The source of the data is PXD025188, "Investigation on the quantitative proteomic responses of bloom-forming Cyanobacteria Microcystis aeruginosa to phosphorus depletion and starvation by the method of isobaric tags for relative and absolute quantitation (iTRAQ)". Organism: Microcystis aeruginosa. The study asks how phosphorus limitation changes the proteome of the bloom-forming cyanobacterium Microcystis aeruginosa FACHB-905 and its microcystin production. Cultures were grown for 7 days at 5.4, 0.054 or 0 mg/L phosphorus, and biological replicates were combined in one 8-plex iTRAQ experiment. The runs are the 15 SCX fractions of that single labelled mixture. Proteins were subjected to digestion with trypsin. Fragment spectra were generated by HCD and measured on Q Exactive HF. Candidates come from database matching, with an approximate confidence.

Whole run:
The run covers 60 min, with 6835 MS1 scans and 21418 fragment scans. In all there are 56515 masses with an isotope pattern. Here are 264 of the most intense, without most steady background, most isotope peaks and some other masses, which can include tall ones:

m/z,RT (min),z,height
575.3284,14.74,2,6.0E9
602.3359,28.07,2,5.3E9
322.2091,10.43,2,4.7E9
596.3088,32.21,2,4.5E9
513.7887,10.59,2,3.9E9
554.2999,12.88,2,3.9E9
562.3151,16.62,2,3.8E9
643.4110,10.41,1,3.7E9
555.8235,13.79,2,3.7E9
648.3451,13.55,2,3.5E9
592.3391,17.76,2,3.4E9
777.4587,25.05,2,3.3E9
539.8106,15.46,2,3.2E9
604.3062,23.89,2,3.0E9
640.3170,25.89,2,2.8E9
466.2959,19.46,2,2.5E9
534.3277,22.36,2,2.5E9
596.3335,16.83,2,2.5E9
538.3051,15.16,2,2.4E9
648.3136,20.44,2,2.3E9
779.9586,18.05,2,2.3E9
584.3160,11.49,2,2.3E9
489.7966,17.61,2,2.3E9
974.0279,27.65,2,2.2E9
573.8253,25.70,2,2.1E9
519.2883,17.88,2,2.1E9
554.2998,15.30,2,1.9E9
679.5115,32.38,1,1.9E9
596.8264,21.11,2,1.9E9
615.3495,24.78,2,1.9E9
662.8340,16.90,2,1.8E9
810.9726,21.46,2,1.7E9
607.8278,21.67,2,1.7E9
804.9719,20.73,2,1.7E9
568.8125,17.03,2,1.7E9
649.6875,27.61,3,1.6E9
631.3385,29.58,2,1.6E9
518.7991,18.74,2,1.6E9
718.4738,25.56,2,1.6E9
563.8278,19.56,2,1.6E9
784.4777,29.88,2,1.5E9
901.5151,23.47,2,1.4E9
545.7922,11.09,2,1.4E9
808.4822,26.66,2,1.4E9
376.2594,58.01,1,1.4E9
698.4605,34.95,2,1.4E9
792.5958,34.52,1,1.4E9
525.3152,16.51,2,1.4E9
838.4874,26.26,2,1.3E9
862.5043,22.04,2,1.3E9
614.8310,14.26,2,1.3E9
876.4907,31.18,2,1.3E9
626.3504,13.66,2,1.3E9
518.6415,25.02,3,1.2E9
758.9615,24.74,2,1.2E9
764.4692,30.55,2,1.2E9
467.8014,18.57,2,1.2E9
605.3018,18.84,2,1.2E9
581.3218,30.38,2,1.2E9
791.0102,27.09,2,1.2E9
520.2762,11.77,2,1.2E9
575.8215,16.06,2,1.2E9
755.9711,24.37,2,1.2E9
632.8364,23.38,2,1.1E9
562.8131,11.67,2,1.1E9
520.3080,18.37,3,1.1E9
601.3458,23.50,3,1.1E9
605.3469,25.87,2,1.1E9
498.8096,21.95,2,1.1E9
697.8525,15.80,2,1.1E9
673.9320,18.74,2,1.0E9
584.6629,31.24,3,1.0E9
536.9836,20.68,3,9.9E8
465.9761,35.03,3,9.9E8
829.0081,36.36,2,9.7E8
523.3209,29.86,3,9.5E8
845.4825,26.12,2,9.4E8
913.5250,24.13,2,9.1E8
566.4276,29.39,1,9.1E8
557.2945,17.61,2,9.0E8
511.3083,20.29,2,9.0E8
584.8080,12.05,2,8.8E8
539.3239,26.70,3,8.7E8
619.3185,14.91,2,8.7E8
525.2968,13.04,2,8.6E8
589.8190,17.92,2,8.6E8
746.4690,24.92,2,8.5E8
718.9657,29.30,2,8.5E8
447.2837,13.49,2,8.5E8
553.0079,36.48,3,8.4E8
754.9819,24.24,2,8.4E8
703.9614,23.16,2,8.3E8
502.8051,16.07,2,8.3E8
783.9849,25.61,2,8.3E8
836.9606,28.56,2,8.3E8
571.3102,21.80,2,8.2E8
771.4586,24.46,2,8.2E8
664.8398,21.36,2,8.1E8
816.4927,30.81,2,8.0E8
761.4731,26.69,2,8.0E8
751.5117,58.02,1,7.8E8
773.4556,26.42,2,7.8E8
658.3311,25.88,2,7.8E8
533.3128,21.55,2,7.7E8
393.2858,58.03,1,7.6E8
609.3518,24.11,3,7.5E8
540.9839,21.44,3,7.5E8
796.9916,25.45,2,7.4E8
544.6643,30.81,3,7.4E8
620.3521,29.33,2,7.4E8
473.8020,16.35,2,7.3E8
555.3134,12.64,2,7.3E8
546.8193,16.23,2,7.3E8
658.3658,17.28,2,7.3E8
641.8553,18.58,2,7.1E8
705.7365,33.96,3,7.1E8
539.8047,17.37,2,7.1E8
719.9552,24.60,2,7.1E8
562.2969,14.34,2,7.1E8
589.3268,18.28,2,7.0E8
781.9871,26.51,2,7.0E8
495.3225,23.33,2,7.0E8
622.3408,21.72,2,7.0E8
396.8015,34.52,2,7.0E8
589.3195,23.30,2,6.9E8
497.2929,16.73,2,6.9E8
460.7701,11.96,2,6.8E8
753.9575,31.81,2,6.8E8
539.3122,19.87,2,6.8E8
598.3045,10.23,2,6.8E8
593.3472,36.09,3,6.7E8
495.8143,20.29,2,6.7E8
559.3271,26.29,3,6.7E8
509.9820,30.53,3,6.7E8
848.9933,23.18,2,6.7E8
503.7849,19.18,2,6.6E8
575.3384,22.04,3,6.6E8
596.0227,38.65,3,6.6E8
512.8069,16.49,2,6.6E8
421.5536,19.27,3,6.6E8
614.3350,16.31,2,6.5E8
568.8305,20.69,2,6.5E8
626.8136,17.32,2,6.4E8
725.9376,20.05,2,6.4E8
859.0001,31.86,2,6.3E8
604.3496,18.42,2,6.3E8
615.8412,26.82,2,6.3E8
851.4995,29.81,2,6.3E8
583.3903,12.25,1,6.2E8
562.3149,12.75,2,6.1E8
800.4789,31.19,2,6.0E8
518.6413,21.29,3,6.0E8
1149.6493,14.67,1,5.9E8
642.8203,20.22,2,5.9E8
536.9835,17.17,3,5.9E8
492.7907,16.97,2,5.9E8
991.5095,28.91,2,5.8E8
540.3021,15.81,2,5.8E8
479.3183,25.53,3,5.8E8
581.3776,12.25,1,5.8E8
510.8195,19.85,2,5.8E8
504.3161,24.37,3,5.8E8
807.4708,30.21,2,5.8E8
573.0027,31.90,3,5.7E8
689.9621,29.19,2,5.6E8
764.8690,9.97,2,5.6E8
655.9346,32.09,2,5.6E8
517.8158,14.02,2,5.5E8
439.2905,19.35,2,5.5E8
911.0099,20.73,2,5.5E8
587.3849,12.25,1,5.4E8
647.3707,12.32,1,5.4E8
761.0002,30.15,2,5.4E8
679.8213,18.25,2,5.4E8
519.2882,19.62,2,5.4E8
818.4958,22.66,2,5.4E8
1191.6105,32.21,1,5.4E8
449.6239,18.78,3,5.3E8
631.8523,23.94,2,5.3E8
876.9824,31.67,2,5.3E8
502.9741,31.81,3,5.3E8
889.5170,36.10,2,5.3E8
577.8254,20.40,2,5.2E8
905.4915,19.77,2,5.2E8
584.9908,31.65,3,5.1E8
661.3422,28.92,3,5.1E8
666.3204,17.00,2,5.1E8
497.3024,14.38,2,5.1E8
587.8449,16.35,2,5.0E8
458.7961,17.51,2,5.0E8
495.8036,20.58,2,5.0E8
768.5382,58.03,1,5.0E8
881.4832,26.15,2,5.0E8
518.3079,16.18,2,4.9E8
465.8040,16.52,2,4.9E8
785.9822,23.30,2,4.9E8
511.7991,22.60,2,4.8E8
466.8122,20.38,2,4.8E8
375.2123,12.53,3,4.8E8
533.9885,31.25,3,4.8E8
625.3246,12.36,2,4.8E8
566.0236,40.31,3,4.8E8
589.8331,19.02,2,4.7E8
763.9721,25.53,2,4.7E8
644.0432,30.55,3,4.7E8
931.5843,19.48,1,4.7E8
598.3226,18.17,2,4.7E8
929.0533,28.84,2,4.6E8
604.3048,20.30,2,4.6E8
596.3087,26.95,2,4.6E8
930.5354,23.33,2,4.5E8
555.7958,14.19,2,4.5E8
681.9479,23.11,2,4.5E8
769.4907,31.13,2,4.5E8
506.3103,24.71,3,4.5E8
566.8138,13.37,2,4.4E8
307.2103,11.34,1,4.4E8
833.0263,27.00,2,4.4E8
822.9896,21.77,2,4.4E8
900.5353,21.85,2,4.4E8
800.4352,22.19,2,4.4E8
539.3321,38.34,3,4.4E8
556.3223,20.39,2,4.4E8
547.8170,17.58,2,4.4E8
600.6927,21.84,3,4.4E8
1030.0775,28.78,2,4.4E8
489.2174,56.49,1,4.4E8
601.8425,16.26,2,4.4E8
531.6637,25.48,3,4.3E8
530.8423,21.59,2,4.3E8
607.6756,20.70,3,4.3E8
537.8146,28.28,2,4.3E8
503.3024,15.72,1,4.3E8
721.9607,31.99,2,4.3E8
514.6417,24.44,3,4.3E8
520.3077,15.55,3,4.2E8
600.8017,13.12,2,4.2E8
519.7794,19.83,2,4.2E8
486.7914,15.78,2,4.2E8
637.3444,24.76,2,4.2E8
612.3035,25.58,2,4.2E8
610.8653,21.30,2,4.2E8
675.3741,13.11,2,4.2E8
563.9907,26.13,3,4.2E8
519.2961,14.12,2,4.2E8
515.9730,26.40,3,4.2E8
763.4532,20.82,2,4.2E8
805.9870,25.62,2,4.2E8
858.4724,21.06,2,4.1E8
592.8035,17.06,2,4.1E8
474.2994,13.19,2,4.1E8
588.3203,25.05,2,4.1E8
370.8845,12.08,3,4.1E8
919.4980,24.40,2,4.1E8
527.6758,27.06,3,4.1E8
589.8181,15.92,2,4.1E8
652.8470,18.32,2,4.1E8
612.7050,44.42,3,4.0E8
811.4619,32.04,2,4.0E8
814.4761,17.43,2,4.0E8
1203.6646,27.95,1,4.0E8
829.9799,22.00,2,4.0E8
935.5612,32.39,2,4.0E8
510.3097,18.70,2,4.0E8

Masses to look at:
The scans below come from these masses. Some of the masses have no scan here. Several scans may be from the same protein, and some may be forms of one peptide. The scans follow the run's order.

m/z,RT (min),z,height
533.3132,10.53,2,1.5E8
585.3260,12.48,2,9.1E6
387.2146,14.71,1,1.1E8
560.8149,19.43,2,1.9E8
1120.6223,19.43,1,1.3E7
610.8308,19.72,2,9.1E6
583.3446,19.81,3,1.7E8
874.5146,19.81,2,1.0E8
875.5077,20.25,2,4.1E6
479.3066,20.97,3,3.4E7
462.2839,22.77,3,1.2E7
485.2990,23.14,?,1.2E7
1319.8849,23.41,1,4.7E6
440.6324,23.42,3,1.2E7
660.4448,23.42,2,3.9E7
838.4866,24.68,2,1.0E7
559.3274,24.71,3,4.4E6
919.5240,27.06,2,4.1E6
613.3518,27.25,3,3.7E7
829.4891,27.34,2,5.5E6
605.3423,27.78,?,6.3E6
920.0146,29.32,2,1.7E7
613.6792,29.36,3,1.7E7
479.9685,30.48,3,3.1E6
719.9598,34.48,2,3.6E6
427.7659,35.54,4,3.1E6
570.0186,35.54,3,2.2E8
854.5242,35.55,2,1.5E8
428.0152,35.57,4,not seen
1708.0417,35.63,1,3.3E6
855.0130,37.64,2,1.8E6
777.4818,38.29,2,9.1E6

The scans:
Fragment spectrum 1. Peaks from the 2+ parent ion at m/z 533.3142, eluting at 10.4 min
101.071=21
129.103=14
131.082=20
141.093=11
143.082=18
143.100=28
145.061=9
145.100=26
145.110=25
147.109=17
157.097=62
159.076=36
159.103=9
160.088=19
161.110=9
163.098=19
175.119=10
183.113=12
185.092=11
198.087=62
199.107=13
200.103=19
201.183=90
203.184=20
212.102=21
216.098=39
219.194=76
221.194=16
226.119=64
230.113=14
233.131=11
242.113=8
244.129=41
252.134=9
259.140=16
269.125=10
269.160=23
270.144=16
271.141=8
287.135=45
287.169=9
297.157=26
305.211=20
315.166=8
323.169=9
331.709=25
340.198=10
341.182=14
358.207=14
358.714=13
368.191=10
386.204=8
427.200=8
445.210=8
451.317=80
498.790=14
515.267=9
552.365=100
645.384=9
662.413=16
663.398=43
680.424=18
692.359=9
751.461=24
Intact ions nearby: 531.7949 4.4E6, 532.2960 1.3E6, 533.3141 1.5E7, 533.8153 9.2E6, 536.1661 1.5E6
Assignment: VGSAAQTK(itraq8) - 0.99
Peak assignments: 101.071 = imm Q | 129.103 = a2 | 157.097 = b2 | 198.087 = int GSA-H2O | 212.102 = int SAA-H2O | 216.098 = int GSA | 226.119 = b3-H2O | 230.113 = int SAA | 244.129 = b3 | 271.141 = int AAQ | 287.135 = int GSAA | 287.169 = a4 | 297.157 = b4-H2O | 305.211 = tag ion | 315.166 = b4 | 358.207 = a5 | 368.191 = b5-H2O | 386.204 = b5 | 451.317 = y1 | 552.365 = y2 | 662.413 = y3-H2O | 663.398 = y3-NH3 | 680.424 = y3 | 751.461 = y4

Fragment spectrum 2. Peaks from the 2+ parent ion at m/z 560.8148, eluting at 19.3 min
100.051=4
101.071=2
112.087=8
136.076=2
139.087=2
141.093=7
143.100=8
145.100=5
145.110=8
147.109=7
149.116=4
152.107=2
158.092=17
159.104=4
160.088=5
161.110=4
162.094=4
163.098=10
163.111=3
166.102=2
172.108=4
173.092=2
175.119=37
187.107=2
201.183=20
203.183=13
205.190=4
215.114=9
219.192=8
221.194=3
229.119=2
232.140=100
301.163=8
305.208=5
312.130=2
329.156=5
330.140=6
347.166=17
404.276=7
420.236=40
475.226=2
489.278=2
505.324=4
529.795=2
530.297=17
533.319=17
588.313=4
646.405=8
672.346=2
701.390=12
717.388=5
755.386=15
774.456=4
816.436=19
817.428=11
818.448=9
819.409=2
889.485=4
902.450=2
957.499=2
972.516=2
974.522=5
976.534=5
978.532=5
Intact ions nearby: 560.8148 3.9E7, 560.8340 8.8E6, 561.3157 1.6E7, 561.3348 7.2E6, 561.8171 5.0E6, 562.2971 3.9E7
Assignment: (itraq8)-DLLQN(deam)GR - 0.99
Peak assignments: 101.071 = imm Q | 112.087 = imm R-NH3 | 158.092 = y1-NH3 | 175.119 = y1 | 215.114 = y2-NH3 | 232.140 = y2 | 329.156 = y3-H2O | 330.140 = y3-NH3 | 347.166 = y3 | 420.236 = b1 | 475.226 = y4 | 505.324 = a2 | 533.319 = b2 | 588.313 = y5 | 646.405 = b3 | 701.390 = y6 | 774.456 = b4 | 889.485 = b5

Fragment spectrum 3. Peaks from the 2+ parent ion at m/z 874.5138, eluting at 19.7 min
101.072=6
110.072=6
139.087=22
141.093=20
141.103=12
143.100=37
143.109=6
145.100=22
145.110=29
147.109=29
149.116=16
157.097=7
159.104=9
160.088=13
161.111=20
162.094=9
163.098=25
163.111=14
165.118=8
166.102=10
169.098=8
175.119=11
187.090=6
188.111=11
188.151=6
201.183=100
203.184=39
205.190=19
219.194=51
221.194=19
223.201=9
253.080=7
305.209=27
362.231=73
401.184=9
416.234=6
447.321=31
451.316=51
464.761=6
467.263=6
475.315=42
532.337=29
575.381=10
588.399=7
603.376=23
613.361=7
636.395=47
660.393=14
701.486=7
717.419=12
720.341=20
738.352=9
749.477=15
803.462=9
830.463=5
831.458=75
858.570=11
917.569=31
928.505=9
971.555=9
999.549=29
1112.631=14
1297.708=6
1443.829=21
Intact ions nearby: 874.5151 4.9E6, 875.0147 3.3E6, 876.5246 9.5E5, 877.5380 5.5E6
Assignment: (itraq8)-GLGAGGNPAIGQK(itraq8) - 0.99
Peak assignments: 101.072 = imm Q | 305.209 = tag ion | 362.231 = b1 | 447.321 = a2 | 451.316 = y1 | 475.315 = b2 | 532.337 = b3 | 575.381 = a4 | 603.376 = b4 | 636.395 = y3 | 660.393 = b5 | 717.419 = b6 | 749.477 = y4 | 803.462 = a7 | 831.458 = b7 | 917.569 = y6 | 928.505 = b8 | 971.555 = a9 | 999.549 = b9 | 1112.631 = b10 | 1297.708 = b12

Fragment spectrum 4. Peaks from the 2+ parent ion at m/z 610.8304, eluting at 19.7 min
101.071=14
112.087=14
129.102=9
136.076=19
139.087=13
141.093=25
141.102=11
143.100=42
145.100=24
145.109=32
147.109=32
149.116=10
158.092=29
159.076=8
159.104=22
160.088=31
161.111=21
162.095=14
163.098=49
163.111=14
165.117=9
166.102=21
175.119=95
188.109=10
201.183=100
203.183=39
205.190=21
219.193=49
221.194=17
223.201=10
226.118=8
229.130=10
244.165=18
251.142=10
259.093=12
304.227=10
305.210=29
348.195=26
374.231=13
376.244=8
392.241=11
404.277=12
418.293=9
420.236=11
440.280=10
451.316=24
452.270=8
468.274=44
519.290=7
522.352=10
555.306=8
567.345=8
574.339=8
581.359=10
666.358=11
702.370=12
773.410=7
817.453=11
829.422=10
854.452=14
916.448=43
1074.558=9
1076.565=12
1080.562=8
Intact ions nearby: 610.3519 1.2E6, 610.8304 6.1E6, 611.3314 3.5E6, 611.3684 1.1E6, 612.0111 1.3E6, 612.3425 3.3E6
Assignment: (itraq8)-SYFATTAR - 0.98
Peak assignments: 112.087 = imm R-NH3 | 136.076 = imm Y | 158.092 = y1-NH3 | 175.119 = y1 | 229.130 = y2-NH3 | 251.142 = y5-H2O 2+ | 305.210 = tag ion | 392.241 = b1 | 519.290 = y5 | 555.306 = b2 | 666.358 = y6 | 702.370 = b3 | 773.410 = b4 | 829.422 = y7

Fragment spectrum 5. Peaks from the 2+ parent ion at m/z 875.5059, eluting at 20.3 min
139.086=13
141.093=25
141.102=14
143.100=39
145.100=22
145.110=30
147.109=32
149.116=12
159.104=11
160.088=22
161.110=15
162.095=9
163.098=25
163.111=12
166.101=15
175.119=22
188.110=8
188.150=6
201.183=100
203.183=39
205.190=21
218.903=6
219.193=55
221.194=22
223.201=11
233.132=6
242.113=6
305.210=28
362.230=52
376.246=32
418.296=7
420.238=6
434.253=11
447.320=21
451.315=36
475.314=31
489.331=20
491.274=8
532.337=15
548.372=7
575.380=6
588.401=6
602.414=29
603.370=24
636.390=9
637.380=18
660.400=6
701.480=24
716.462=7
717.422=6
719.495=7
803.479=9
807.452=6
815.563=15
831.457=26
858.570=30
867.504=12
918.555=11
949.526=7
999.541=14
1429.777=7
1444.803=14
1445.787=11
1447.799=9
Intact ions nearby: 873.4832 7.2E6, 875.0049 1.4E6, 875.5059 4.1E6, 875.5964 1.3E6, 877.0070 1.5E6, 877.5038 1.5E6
Assignment: (itraq8)-GLGAGGNPAIGQ(deam)K(itraq8) selected as M+1 - 0.90
Peak assignments: 305.210 = tag ion | 362.230 = b1 | 447.320 = a2 | 451.315 = y1 | 475.314 = b2 | 532.337 = b3 | 575.380 = a4 | 603.370 = b4 | 637.380 = y3 | 660.400 = b5 | 717.422 = b6 | 831.457 = b7 | 918.555 = y6 | 999.541 = b9

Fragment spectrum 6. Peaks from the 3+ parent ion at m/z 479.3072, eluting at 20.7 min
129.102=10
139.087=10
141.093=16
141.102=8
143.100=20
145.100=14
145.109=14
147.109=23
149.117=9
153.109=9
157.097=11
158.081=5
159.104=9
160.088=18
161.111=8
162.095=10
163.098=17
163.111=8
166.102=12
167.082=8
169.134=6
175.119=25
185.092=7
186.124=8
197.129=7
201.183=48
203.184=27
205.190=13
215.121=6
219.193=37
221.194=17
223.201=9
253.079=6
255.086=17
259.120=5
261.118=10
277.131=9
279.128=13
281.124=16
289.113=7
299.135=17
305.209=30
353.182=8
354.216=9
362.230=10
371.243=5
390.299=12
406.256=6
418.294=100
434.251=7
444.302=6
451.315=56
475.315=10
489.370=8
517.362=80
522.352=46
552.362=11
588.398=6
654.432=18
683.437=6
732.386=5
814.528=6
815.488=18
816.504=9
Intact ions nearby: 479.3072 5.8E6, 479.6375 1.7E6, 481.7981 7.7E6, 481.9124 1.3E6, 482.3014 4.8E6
Assignment: (itraq8)-IVPSNVAK(itraq8) - 0.98
Peak assignments: 281.124 = int PSN-H2O | 299.135 = int PSN | 305.209 = tag ion | 390.299 = a1 | 418.294 = b1 | 451.315 = y1 | 489.370 = a2 | 517.362 = b2 | 522.352 = y2 | 683.437 = b4-H2O | 815.488 = b5

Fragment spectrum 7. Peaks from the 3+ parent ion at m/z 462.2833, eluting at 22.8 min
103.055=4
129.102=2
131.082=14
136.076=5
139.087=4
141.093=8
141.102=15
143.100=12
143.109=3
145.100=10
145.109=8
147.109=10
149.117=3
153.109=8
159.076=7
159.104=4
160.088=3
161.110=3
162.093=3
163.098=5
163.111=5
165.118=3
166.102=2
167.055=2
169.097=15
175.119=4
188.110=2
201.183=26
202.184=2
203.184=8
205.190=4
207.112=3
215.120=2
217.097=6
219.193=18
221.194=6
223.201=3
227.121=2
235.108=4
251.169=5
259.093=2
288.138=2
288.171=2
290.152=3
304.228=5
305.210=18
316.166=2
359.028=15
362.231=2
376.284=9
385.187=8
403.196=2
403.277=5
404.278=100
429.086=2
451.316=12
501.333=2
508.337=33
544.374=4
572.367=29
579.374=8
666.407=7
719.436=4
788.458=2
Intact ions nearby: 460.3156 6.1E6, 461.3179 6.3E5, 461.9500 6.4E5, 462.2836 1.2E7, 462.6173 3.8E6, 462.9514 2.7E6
Assignment: (itraq8)-VPAFSAGK(itraq8) - 0.99
Peak assignments: 305.210 = tag ion | 316.166 = int PAF | 376.284 = a1 | 403.196 = int PAFS | 404.278 = b1 | 451.316 = y1 | 501.333 = b2 | 508.337 = y2 | 544.374 = a3 | 572.367 = b3 | 579.374 = y3 | 666.407 = y4 | 719.436 = b4 | 788.458 = b5-H2O

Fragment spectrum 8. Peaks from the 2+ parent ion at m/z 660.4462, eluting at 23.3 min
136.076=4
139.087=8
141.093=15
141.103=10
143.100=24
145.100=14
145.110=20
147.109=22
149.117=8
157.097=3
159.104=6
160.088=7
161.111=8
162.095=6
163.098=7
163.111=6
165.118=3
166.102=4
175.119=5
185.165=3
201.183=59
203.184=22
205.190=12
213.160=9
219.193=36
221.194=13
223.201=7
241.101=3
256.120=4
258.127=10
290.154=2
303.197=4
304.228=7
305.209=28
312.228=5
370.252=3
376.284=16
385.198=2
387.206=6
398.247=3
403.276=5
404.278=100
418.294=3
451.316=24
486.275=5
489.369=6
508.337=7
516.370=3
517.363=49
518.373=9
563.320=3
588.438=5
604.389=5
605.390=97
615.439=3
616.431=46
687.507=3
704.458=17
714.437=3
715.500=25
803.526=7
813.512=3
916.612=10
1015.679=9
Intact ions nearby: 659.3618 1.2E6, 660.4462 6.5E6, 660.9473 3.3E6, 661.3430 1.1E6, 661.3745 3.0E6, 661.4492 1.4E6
Assignment: (itraq8)-VIVVPGK(itraq8) - 0.99
Peak assignments: 185.165 = int IV-CO | 213.160 = int IV | 305.209 = tag ion | 312.228 = int IVV | 376.284 = a1 | 404.278 = b1 | 451.316 = y1 | 489.369 = a2 | 508.337 = y2 | 517.363 = b2 | 588.438 = a3 | 605.390 = y3 | 616.431 = b3 | 687.507 = a4 | 704.458 = y4 | 715.500 = b4 | 803.526 = y5 | 916.612 = y6

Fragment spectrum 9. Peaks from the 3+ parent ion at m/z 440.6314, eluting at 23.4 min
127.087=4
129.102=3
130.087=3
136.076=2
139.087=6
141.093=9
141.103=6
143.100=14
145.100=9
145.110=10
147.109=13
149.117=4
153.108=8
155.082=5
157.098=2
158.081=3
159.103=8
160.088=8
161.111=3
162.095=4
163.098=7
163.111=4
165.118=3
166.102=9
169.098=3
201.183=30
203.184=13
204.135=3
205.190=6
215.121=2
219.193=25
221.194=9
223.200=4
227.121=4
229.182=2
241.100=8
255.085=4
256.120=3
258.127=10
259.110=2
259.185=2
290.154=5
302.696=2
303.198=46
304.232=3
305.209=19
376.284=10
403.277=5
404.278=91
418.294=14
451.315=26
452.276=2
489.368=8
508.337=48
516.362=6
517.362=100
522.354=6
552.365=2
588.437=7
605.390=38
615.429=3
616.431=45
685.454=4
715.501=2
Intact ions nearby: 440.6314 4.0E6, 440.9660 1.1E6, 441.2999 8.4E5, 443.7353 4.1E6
The same neutral mass as scan 8, at another charge and at about the same time. Recurring here: scan 8's b1, b2, b3, b4, y1, y2 and y3.
Assignment: (itraq8)-VIVVPGK(itraq8) - 0.98
Peak assignments: 127.087 = int PG-CO | 155.082 = int PG | 303.198 = y3 2+ | 305.209 = tag ion | 376.284 = a1 | 404.278 = b1 | 451.315 = y1 | 489.368 = a2 | 508.337 = y2 | 517.362 = b2 | 588.437 = a3 | 605.390 = y3 | 616.431 = b3 | 715.501 = b4

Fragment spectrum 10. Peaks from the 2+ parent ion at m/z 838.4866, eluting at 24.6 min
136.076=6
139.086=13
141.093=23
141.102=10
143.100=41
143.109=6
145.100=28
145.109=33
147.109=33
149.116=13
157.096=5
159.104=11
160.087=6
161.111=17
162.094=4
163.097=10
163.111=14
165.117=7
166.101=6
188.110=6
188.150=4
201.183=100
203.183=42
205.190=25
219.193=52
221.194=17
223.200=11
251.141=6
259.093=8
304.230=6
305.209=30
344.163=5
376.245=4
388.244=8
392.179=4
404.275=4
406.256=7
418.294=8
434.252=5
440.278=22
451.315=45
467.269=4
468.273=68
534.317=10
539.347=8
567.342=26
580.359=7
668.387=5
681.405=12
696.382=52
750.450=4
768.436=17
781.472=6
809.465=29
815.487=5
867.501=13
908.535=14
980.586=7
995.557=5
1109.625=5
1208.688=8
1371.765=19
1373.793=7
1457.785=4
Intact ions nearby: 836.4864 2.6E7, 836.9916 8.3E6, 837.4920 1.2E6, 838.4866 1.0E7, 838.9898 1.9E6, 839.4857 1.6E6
Assignment: (itraq8)-YVEIVSTEK(itraq8) - 0.99
Peak assignments: 136.076 = imm Y | 305.209 = tag ion | 434.252 = y5 2+ | 440.278 = a1 | 451.315 = y1 | 468.273 = b1 | 539.347 = a2 | 567.342 = b2 | 580.359 = y2 | 668.387 = a3 | 681.405 = y3 | 696.382 = b3 | 768.436 = y4 | 781.472 = a4 | 809.465 = b4 | 867.501 = y5 | 908.535 = b5 | 980.586 = y6 | 995.557 = b6 | 1109.625 = y7 | 1208.688 = y8

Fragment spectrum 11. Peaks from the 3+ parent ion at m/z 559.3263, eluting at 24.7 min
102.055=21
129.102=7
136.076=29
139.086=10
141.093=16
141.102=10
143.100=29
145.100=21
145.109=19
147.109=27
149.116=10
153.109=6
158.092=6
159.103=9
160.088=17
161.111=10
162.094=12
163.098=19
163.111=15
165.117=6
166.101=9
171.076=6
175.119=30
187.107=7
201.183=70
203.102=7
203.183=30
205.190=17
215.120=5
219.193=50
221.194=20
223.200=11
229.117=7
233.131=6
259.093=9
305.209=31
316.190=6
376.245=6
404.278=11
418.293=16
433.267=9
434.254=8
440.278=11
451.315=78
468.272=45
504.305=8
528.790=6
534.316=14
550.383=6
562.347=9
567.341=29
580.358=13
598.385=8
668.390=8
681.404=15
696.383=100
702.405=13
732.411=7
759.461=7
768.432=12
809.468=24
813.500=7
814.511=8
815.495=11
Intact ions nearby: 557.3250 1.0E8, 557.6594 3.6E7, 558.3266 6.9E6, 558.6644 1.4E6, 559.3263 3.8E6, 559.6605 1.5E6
Same neutral mass as scan 10, in a different charge state and at about the same time. The peaks in common include scan 10's b2, b3, b4, y1, y2, y3, y4 and y5 2+.
Assignment: (itraq8)-YVEIVSTEK(itraq8) - 0.99
Peak assignments: 102.055 = imm E | 136.076 = imm Y | 305.209 = tag ion | 434.254 = y5 2+ | 440.278 = a1 | 451.315 = y1 | 468.272 = b1 | 562.347 = y2-H2O | 567.341 = b2 | 580.358 = y2 | 668.390 = a3 | 681.404 = y3 | 696.383 = b3 | 768.432 = y4 | 809.468 = b4

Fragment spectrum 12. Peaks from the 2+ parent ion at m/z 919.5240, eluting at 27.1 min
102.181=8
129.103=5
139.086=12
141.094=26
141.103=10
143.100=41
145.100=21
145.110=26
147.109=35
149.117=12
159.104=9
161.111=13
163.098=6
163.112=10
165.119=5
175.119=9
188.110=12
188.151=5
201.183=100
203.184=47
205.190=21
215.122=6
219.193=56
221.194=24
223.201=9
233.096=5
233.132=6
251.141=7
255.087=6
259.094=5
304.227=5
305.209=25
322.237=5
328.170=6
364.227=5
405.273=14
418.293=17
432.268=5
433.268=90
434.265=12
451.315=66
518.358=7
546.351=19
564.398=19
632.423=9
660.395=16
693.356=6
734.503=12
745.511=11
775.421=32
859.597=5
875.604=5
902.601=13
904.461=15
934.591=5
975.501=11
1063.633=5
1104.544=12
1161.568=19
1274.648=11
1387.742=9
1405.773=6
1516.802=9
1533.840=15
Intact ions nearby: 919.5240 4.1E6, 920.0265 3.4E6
Assignment: (itraq8)-QLNDEAEGLLK(itraq8) - 0.99
Peak assignments: 305.209 = tag ion | 405.273 = a1 | 433.268 = b1 | 451.315 = y1 | 518.358 = a2 | 546.351 = b2 | 564.398 = y2 | 660.395 = b3 | 734.503 = y4 | 775.421 = b4 | 904.461 = b5 | 934.591 = y6 | 975.501 = b6 | 1063.633 = y7 | 1104.544 = b7 | 1161.568 = b8 | 1274.648 = b9 | 1387.742 = b10 | 1405.773 = y10

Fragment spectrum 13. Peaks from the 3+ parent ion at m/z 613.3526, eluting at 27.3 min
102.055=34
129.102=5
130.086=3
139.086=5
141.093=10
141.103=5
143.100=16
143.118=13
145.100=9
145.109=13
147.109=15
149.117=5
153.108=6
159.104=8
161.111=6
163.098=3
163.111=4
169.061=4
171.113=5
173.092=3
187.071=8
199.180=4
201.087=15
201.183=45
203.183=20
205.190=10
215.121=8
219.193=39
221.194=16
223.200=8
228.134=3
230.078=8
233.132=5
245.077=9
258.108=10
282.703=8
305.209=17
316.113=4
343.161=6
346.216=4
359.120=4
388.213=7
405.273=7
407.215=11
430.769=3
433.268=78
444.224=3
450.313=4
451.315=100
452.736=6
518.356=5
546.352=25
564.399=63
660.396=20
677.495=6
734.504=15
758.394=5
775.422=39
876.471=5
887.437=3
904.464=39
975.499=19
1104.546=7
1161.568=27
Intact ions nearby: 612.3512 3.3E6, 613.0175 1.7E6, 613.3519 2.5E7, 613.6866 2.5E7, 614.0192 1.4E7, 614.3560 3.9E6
The same neutral mass as scan 12, in a different charge state and at about the same time. Shared peaks include that scan's b4, b5, b6, b7, b8, y1, y2 and y4.
Assignment: (itraq8)-QLNDEAEGLLK(itraq8) - 0.99
Peak assignments: 102.055 = imm E | 143.118 = int GL-CO | 169.061 = int EG-H2O | 171.113 = int GL | 173.092 = int EA-CO | 187.071 = int EG | 201.087 = int EA | 228.134 = int LN | 230.078 = int ND | 245.077 = int DE | 258.108 = int AEG | 282.703 = y2 2+ | 305.209 = tag ion | 316.113 = int DEA | 343.161 = int LND | 359.120 = int NDE | 405.273 = a1 | 433.268 = b1 | 451.315 = y1 | 518.356 = a2 | 546.352 = b2 | 564.399 = y2 | 660.396 = b3 | 734.504 = y4 | 758.394 = b4-NH3 | 775.422 = b4 | 876.471 = a5 | 887.437 = b5-NH3 | 904.464 = b5 | 975.499 = b6 | 1104.546 = b7 | 1161.568 = b8

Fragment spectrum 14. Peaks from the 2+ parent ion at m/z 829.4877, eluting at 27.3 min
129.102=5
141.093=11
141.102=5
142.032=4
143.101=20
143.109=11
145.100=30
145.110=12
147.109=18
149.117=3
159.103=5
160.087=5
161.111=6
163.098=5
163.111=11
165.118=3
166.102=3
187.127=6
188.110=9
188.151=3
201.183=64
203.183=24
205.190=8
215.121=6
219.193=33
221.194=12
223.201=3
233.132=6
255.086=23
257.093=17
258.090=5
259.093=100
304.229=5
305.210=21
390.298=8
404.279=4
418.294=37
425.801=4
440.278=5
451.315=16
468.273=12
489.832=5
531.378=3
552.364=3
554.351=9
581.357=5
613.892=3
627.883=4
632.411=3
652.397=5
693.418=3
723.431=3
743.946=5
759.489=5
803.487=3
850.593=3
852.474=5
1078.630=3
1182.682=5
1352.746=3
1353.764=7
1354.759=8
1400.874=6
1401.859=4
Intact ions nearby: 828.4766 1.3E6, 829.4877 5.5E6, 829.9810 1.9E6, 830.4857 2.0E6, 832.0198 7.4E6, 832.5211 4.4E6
Assignment: (itraq8)-YLAAELGGQK(itraq8) - 0.90
Peak assignments: 305.210 = tag ion | 440.278 = a1 | 451.315 = y1 | 468.273 = b1 | 581.357 = b2 | 652.397 = b3 | 693.418 = y4 | 723.431 = b4 | 852.474 = b5

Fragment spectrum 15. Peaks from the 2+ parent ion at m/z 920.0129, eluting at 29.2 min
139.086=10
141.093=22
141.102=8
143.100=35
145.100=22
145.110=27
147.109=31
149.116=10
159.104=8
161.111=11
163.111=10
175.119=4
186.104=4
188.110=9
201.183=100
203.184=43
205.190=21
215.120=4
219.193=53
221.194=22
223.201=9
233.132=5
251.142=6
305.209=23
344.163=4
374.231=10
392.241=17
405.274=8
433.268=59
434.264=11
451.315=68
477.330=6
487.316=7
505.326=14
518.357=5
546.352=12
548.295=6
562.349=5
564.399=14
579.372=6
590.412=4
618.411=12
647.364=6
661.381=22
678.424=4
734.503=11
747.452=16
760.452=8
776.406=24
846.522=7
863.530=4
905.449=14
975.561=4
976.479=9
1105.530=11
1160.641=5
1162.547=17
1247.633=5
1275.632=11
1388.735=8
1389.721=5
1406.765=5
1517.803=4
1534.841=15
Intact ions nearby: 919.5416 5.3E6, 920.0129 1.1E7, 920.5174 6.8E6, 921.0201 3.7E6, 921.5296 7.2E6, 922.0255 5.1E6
Relative to scan 13, the neutral mass is about 0.98 Da heavier. Shared peaks include that scan's b1, b2, y1, y2 and y4. Shifted by that mass: that scan's b3 to 661.381, b4 to 776.406, b5 to 905.449, b6 to 976.479, b7 to 1105.530.
Assignment: (itraq8)-QLN(deam)DEAEGLLK(itraq8) - 0.99
Peak assignments: 305.209 = tag ion | 405.274 = a1 | 433.268 = b1 | 451.315 = y1 | 518.357 = a2 | 546.352 = b2 | 564.399 = y2 | 661.381 = b3 | 734.503 = y4 | 776.406 = b4 | 846.522 = y5-NH3 | 905.449 = b5 | 976.479 = b6 | 1105.530 = b7 | 1160.641 = y8-H2O | 1162.547 = b8 | 1247.633 = a9 | 1275.632 = b9 | 1389.721 = y10-NH3 | 1406.765 = y10

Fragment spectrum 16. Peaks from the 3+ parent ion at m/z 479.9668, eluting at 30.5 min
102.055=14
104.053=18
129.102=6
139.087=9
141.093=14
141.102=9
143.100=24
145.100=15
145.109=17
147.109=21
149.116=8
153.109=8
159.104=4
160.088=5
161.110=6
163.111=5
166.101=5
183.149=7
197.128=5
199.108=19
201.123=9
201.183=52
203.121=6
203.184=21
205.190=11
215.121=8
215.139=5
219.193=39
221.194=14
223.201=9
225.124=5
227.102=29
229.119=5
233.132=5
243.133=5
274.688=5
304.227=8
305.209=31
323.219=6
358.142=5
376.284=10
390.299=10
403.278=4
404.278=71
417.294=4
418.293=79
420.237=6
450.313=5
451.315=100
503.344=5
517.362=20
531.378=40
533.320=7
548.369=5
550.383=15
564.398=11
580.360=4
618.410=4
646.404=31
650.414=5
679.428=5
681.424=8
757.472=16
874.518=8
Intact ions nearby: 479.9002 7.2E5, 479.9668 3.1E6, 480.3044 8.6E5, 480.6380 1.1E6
Assignment: (itraq8)-LLPEMVK(itraq8) - 0.98
Peak assignments: 102.055 = imm E | 104.053 = imm M | 305.209 = tag ion | 358.142 = int PEM | 390.299 = a1 | 418.293 = b1 | 451.315 = y1 | 531.378 = b2 | 550.383 = y2 | 681.424 = y3 | 757.472 = b4

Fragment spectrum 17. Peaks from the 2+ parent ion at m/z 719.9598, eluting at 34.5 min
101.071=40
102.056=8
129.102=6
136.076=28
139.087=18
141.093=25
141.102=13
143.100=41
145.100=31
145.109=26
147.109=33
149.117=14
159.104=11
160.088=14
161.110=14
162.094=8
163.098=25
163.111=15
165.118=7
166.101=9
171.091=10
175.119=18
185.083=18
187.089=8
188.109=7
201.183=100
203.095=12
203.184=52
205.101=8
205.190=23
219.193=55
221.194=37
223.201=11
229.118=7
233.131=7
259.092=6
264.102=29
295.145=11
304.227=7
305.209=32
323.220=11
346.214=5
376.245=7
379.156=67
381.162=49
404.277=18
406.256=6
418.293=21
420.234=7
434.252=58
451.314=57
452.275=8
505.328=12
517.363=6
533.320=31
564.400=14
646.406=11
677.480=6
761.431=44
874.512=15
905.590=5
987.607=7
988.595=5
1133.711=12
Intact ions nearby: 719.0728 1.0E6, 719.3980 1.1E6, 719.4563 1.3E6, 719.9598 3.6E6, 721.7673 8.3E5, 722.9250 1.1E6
Assignment: (itraq8)-EVIDLIK(itraq8) selected as M+1 - 0.75; or something unlisted - 0.25
Peak assignments: 102.056 = imm E | 305.209 = tag ion | 406.256 = a1 | 434.252 = b1 | 451.314 = y1 | 505.328 = a2 | 533.320 = b2 | 564.400 = y2 | 646.406 = b3 | 677.480 = y3 | 761.431 = b4 | 874.512 = b5 | 905.590 = y5

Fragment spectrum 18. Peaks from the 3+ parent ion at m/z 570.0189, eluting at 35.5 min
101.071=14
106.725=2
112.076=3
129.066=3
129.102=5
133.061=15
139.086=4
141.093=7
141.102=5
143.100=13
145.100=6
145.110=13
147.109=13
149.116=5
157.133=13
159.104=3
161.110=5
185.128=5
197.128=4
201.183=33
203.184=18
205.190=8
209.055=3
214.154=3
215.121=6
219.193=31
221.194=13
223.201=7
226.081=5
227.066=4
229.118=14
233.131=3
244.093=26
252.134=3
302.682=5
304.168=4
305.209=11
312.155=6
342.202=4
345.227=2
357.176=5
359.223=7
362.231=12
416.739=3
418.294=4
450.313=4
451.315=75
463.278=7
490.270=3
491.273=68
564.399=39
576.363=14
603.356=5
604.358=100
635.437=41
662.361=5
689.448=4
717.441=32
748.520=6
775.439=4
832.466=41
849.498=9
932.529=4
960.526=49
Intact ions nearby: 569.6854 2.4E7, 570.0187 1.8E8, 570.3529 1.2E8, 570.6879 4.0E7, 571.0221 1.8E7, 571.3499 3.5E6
Assignment: (itraq8)-GELIDQIALK(itraq8) - 0.99
Peak assignments: 101.071 = imm Q | 157.133 = int IA-CO | 185.128 = int IA | 229.118 = int ID | 244.093 = int DQ | 305.209 = tag ion | 342.202 = int LID | 357.176 = int IDQ | 362.231 = b1 | 451.315 = y1 | 463.278 = a2 | 491.273 = b2 | 564.399 = y2 | 576.363 = a3 | 604.358 = b3 | 635.437 = y3 | 689.448 = a4 | 717.441 = b4 | 748.520 = y4 | 832.466 = b5 | 932.529 = a6 | 960.526 = b6

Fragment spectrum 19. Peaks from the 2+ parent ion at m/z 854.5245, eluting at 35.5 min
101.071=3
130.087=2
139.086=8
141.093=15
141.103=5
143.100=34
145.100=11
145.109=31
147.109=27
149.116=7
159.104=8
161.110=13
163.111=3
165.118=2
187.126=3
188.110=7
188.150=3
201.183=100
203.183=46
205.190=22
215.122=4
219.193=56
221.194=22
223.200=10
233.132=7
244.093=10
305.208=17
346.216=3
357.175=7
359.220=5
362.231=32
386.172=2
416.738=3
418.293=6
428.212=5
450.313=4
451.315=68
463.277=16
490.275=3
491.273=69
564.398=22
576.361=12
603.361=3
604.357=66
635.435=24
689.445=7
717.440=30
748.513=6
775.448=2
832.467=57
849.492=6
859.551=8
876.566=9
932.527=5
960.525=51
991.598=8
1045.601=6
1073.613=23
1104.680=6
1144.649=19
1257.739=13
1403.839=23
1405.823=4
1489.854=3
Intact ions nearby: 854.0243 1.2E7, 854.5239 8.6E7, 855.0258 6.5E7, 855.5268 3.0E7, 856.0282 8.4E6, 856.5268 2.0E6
Same neutral mass as scan 18, at another charge and at about the same time. Recurring here: scan 18's b3, b4, b5, b6, y1, y2, y3 and y4.
Assignment: (itraq8)-GELIDQIALK(itraq8) - 0.99
Peak assignments: 101.071 = imm Q | 244.093 = int DQ | 305.208 = tag ion | 357.175 = int IDQ | 362.231 = b1 | 428.212 = int DQIA | 451.315 = y1 | 463.277 = a2 | 491.273 = b2 | 564.398 = y2 | 576.361 = a3 | 604.357 = b3 | 635.435 = y3 | 689.445 = a4 | 717.440 = b4 | 748.513 = y4 | 832.467 = b5 | 859.551 = y5-NH3 | 876.566 = y5 | 932.527 = a6 | 960.525 = b6 | 991.598 = y6 | 1073.613 = b7 | 1104.680 = y7 | 1144.649 = b8 | 1257.739 = b9

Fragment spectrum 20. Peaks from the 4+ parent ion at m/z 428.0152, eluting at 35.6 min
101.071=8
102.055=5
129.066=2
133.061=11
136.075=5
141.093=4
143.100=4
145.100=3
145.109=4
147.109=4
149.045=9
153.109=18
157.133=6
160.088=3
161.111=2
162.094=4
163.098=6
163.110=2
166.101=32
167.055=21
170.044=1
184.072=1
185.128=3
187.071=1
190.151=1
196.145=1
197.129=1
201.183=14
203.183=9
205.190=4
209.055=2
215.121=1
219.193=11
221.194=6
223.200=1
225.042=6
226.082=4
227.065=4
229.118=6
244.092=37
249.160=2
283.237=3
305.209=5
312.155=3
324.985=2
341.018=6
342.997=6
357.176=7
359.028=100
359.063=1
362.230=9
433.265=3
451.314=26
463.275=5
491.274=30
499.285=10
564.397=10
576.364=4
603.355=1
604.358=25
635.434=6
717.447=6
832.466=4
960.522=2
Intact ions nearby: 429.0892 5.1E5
Assignment: (itraq8)-GELIDQIALK(itraq8) selected as M+1 - 0.99
Peak assignments: 101.071 = imm Q | 102.055 = imm E | 305.209 = tag ion | 357.176 = int IDQ | 362.230 = b1 | 451.314 = y1 | 463.275 = a2 | 491.274 = b2 | 564.397 = y2 | 576.364 = a3 | 604.358 = b3 | 635.434 = y3 | 832.466 = b5 | 960.522 = b6

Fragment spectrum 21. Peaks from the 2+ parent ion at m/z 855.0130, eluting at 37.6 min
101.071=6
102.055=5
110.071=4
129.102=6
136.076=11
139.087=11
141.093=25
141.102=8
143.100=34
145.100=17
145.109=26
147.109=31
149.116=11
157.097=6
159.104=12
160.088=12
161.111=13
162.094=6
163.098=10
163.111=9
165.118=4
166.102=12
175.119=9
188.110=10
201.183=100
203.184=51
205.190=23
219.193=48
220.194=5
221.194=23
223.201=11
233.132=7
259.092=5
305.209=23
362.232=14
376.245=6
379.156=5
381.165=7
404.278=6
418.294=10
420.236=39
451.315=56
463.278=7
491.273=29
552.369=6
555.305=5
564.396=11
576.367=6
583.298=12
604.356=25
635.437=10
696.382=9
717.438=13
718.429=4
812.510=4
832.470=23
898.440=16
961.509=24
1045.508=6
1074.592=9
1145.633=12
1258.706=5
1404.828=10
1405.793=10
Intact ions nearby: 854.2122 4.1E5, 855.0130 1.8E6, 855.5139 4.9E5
Against scan 18, this peptide measures about 0.98 Da heavier. Shared peaks include scan 18's b1, b2, b3, b4, b5, y1, y2 and y3. Shifted by that mass: that scan's b6 to 961.509.
Assignment: (itraq8)-GELIDQ(deam)IALK(itraq8) - 0.99
Peak assignments: 102.055 = imm E | 305.209 = tag ion | 362.232 = b1 | 451.315 = y1 | 463.278 = a2 | 491.273 = b2 | 564.396 = y2 | 576.367 = a3 | 604.356 = b3 | 635.437 = y3 | 717.438 = b4 | 832.470 = b5 | 961.509 = b6 | 1074.592 = b7 | 1145.633 = b8 | 1258.706 = b9

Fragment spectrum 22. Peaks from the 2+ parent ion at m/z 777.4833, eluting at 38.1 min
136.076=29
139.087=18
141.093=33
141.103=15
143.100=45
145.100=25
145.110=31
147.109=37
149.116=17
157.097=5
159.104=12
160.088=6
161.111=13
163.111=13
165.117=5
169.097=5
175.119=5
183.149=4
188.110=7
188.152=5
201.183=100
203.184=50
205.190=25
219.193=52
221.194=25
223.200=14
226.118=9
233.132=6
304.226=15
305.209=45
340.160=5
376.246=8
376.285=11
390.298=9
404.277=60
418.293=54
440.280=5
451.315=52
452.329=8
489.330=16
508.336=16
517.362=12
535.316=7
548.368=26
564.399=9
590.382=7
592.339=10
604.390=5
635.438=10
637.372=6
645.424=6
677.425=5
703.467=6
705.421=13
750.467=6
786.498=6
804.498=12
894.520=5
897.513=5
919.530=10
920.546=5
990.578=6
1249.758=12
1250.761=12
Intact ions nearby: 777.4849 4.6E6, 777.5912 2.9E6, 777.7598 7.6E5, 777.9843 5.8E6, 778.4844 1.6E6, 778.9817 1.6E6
Assignment: (itraq8)-LATLTDALK(itraq8) - 0.95
Peak assignments: 305.209 = tag ion | 390.298 = a1 | 418.293 = b1 | 451.315 = y1 | 489.330 = b2 | 564.399 = y2 | 590.382 = b3 | 635.438 = y3 | 703.467 = b4 | 750.467 = y4 | 786.498 = b5-H2O | 804.498 = b5 | 919.530 = b6 | 990.578 = b7

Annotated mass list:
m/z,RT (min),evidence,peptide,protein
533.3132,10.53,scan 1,VGSAAQTK(itraq8),atpA
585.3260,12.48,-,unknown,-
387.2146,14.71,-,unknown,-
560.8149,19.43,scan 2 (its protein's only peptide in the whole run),(itraq8)-DLLQN(deam)GR,fbp (rests on one peptide)
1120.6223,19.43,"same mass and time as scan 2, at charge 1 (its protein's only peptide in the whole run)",(itraq8)-DLLQN(deam)GR,fbp (rests on one peptide)
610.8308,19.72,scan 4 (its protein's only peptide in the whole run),(itraq8)-SYFATTAR,Putative DNA methylase (B0JRM5) (rests on one peptide)
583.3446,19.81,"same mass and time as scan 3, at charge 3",(itraq8)-GLGAGGNPAIGQK(itraq8),ftsZ
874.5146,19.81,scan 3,(itraq8)-GLGAGGNPAIGQK(itraq8),ftsZ
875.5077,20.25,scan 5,(itraq8)-GLGAGGNPAIGQ(deam)K(itraq8) selected as M+1,ftsZ
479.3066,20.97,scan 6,(itraq8)-IVPSNVAK(itraq8),ftsZ
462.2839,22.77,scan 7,(itraq8)-VPAFSAGK(itraq8),DNA binding protein HU (B0JR66)
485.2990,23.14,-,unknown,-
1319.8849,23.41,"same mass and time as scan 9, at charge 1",(itraq8)-VIVVPGK(itraq8),leuS
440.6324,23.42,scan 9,(itraq8)-VIVVPGK(itraq8),leuS
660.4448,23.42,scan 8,(itraq8)-VIVVPGK(itraq8),leuS
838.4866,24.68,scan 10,(itraq8)-YVEIVSTEK(itraq8),atpA
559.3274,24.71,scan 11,(itraq8)-YVEIVSTEK(itraq8),atpA
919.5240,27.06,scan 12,(itraq8)-QLNDEAEGLLK(itraq8),atpA
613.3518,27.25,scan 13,(itraq8)-QLNDEAEGLLK(itraq8),atpA
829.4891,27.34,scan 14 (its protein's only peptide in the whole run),(itraq8)-YLAAELGGQK(itraq8),Enoyl-[acyl-carrier-protein] reductase [NADH] (B0JRF9) (rests on one peptide)
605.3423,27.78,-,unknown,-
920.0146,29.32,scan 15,(itraq8)-QLN(deam)DEAEGLLK(itraq8),atpA
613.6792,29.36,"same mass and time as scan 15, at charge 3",(itraq8)-QLN(deam)DEAEGLLK(itraq8),atpA
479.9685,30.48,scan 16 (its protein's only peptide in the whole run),(itraq8)-LLPEMVK(itraq8),AAA+ ATPase domain-containing protein (B0JVL4) (rests on one peptide)
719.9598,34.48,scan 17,(itraq8)-EVIDLIK(itraq8) selected as M+1 (uncertain),-
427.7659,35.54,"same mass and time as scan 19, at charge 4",(itraq8)-GELIDQIALK(itraq8),DNA binding protein HU (B0JR66)
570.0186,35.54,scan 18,(itraq8)-GELIDQIALK(itraq8),DNA binding protein HU (B0JR66)
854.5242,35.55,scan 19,(itraq8)-GELIDQIALK(itraq8),DNA binding protein HU (B0JR66)
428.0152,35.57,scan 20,(itraq8)-GELIDQIALK(itraq8) selected as M+1,DNA binding protein HU (B0JR66)
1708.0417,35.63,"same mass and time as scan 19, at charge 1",(itraq8)-GELIDQIALK(itraq8),DNA binding protein HU (B0JR66)
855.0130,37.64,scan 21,(itraq8)-GELIDQ(deam)IALK(itraq8),DNA binding protein HU (B0JR66)
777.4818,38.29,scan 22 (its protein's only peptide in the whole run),(itraq8)-LATLTDALK(itraq8),ABC-transporter ATP-binding protein (B0JH77) (rests on one peptide)

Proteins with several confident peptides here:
- Scans 1, 10, 11, 12, 13 and 15: 3 peptides of ATP synthase subunit alpha (atpA, B0JWV1). These scans cover residues 367-374 and 472-491 of its 502 residues.
- Scans 3, 5 and 6: 2 peptides of Cell division protein FtsZ (ftsZ, B0JIG6). These scans cover residues 58-65 and 120-132 of its 415 residues.
- Scans 7, 18, 19, 20 and 21: 2 peptides of DNA binding protein HU (MAE_41130, B0JR66). These scans cover residues 4-13 and 76-83 of its 94 residues.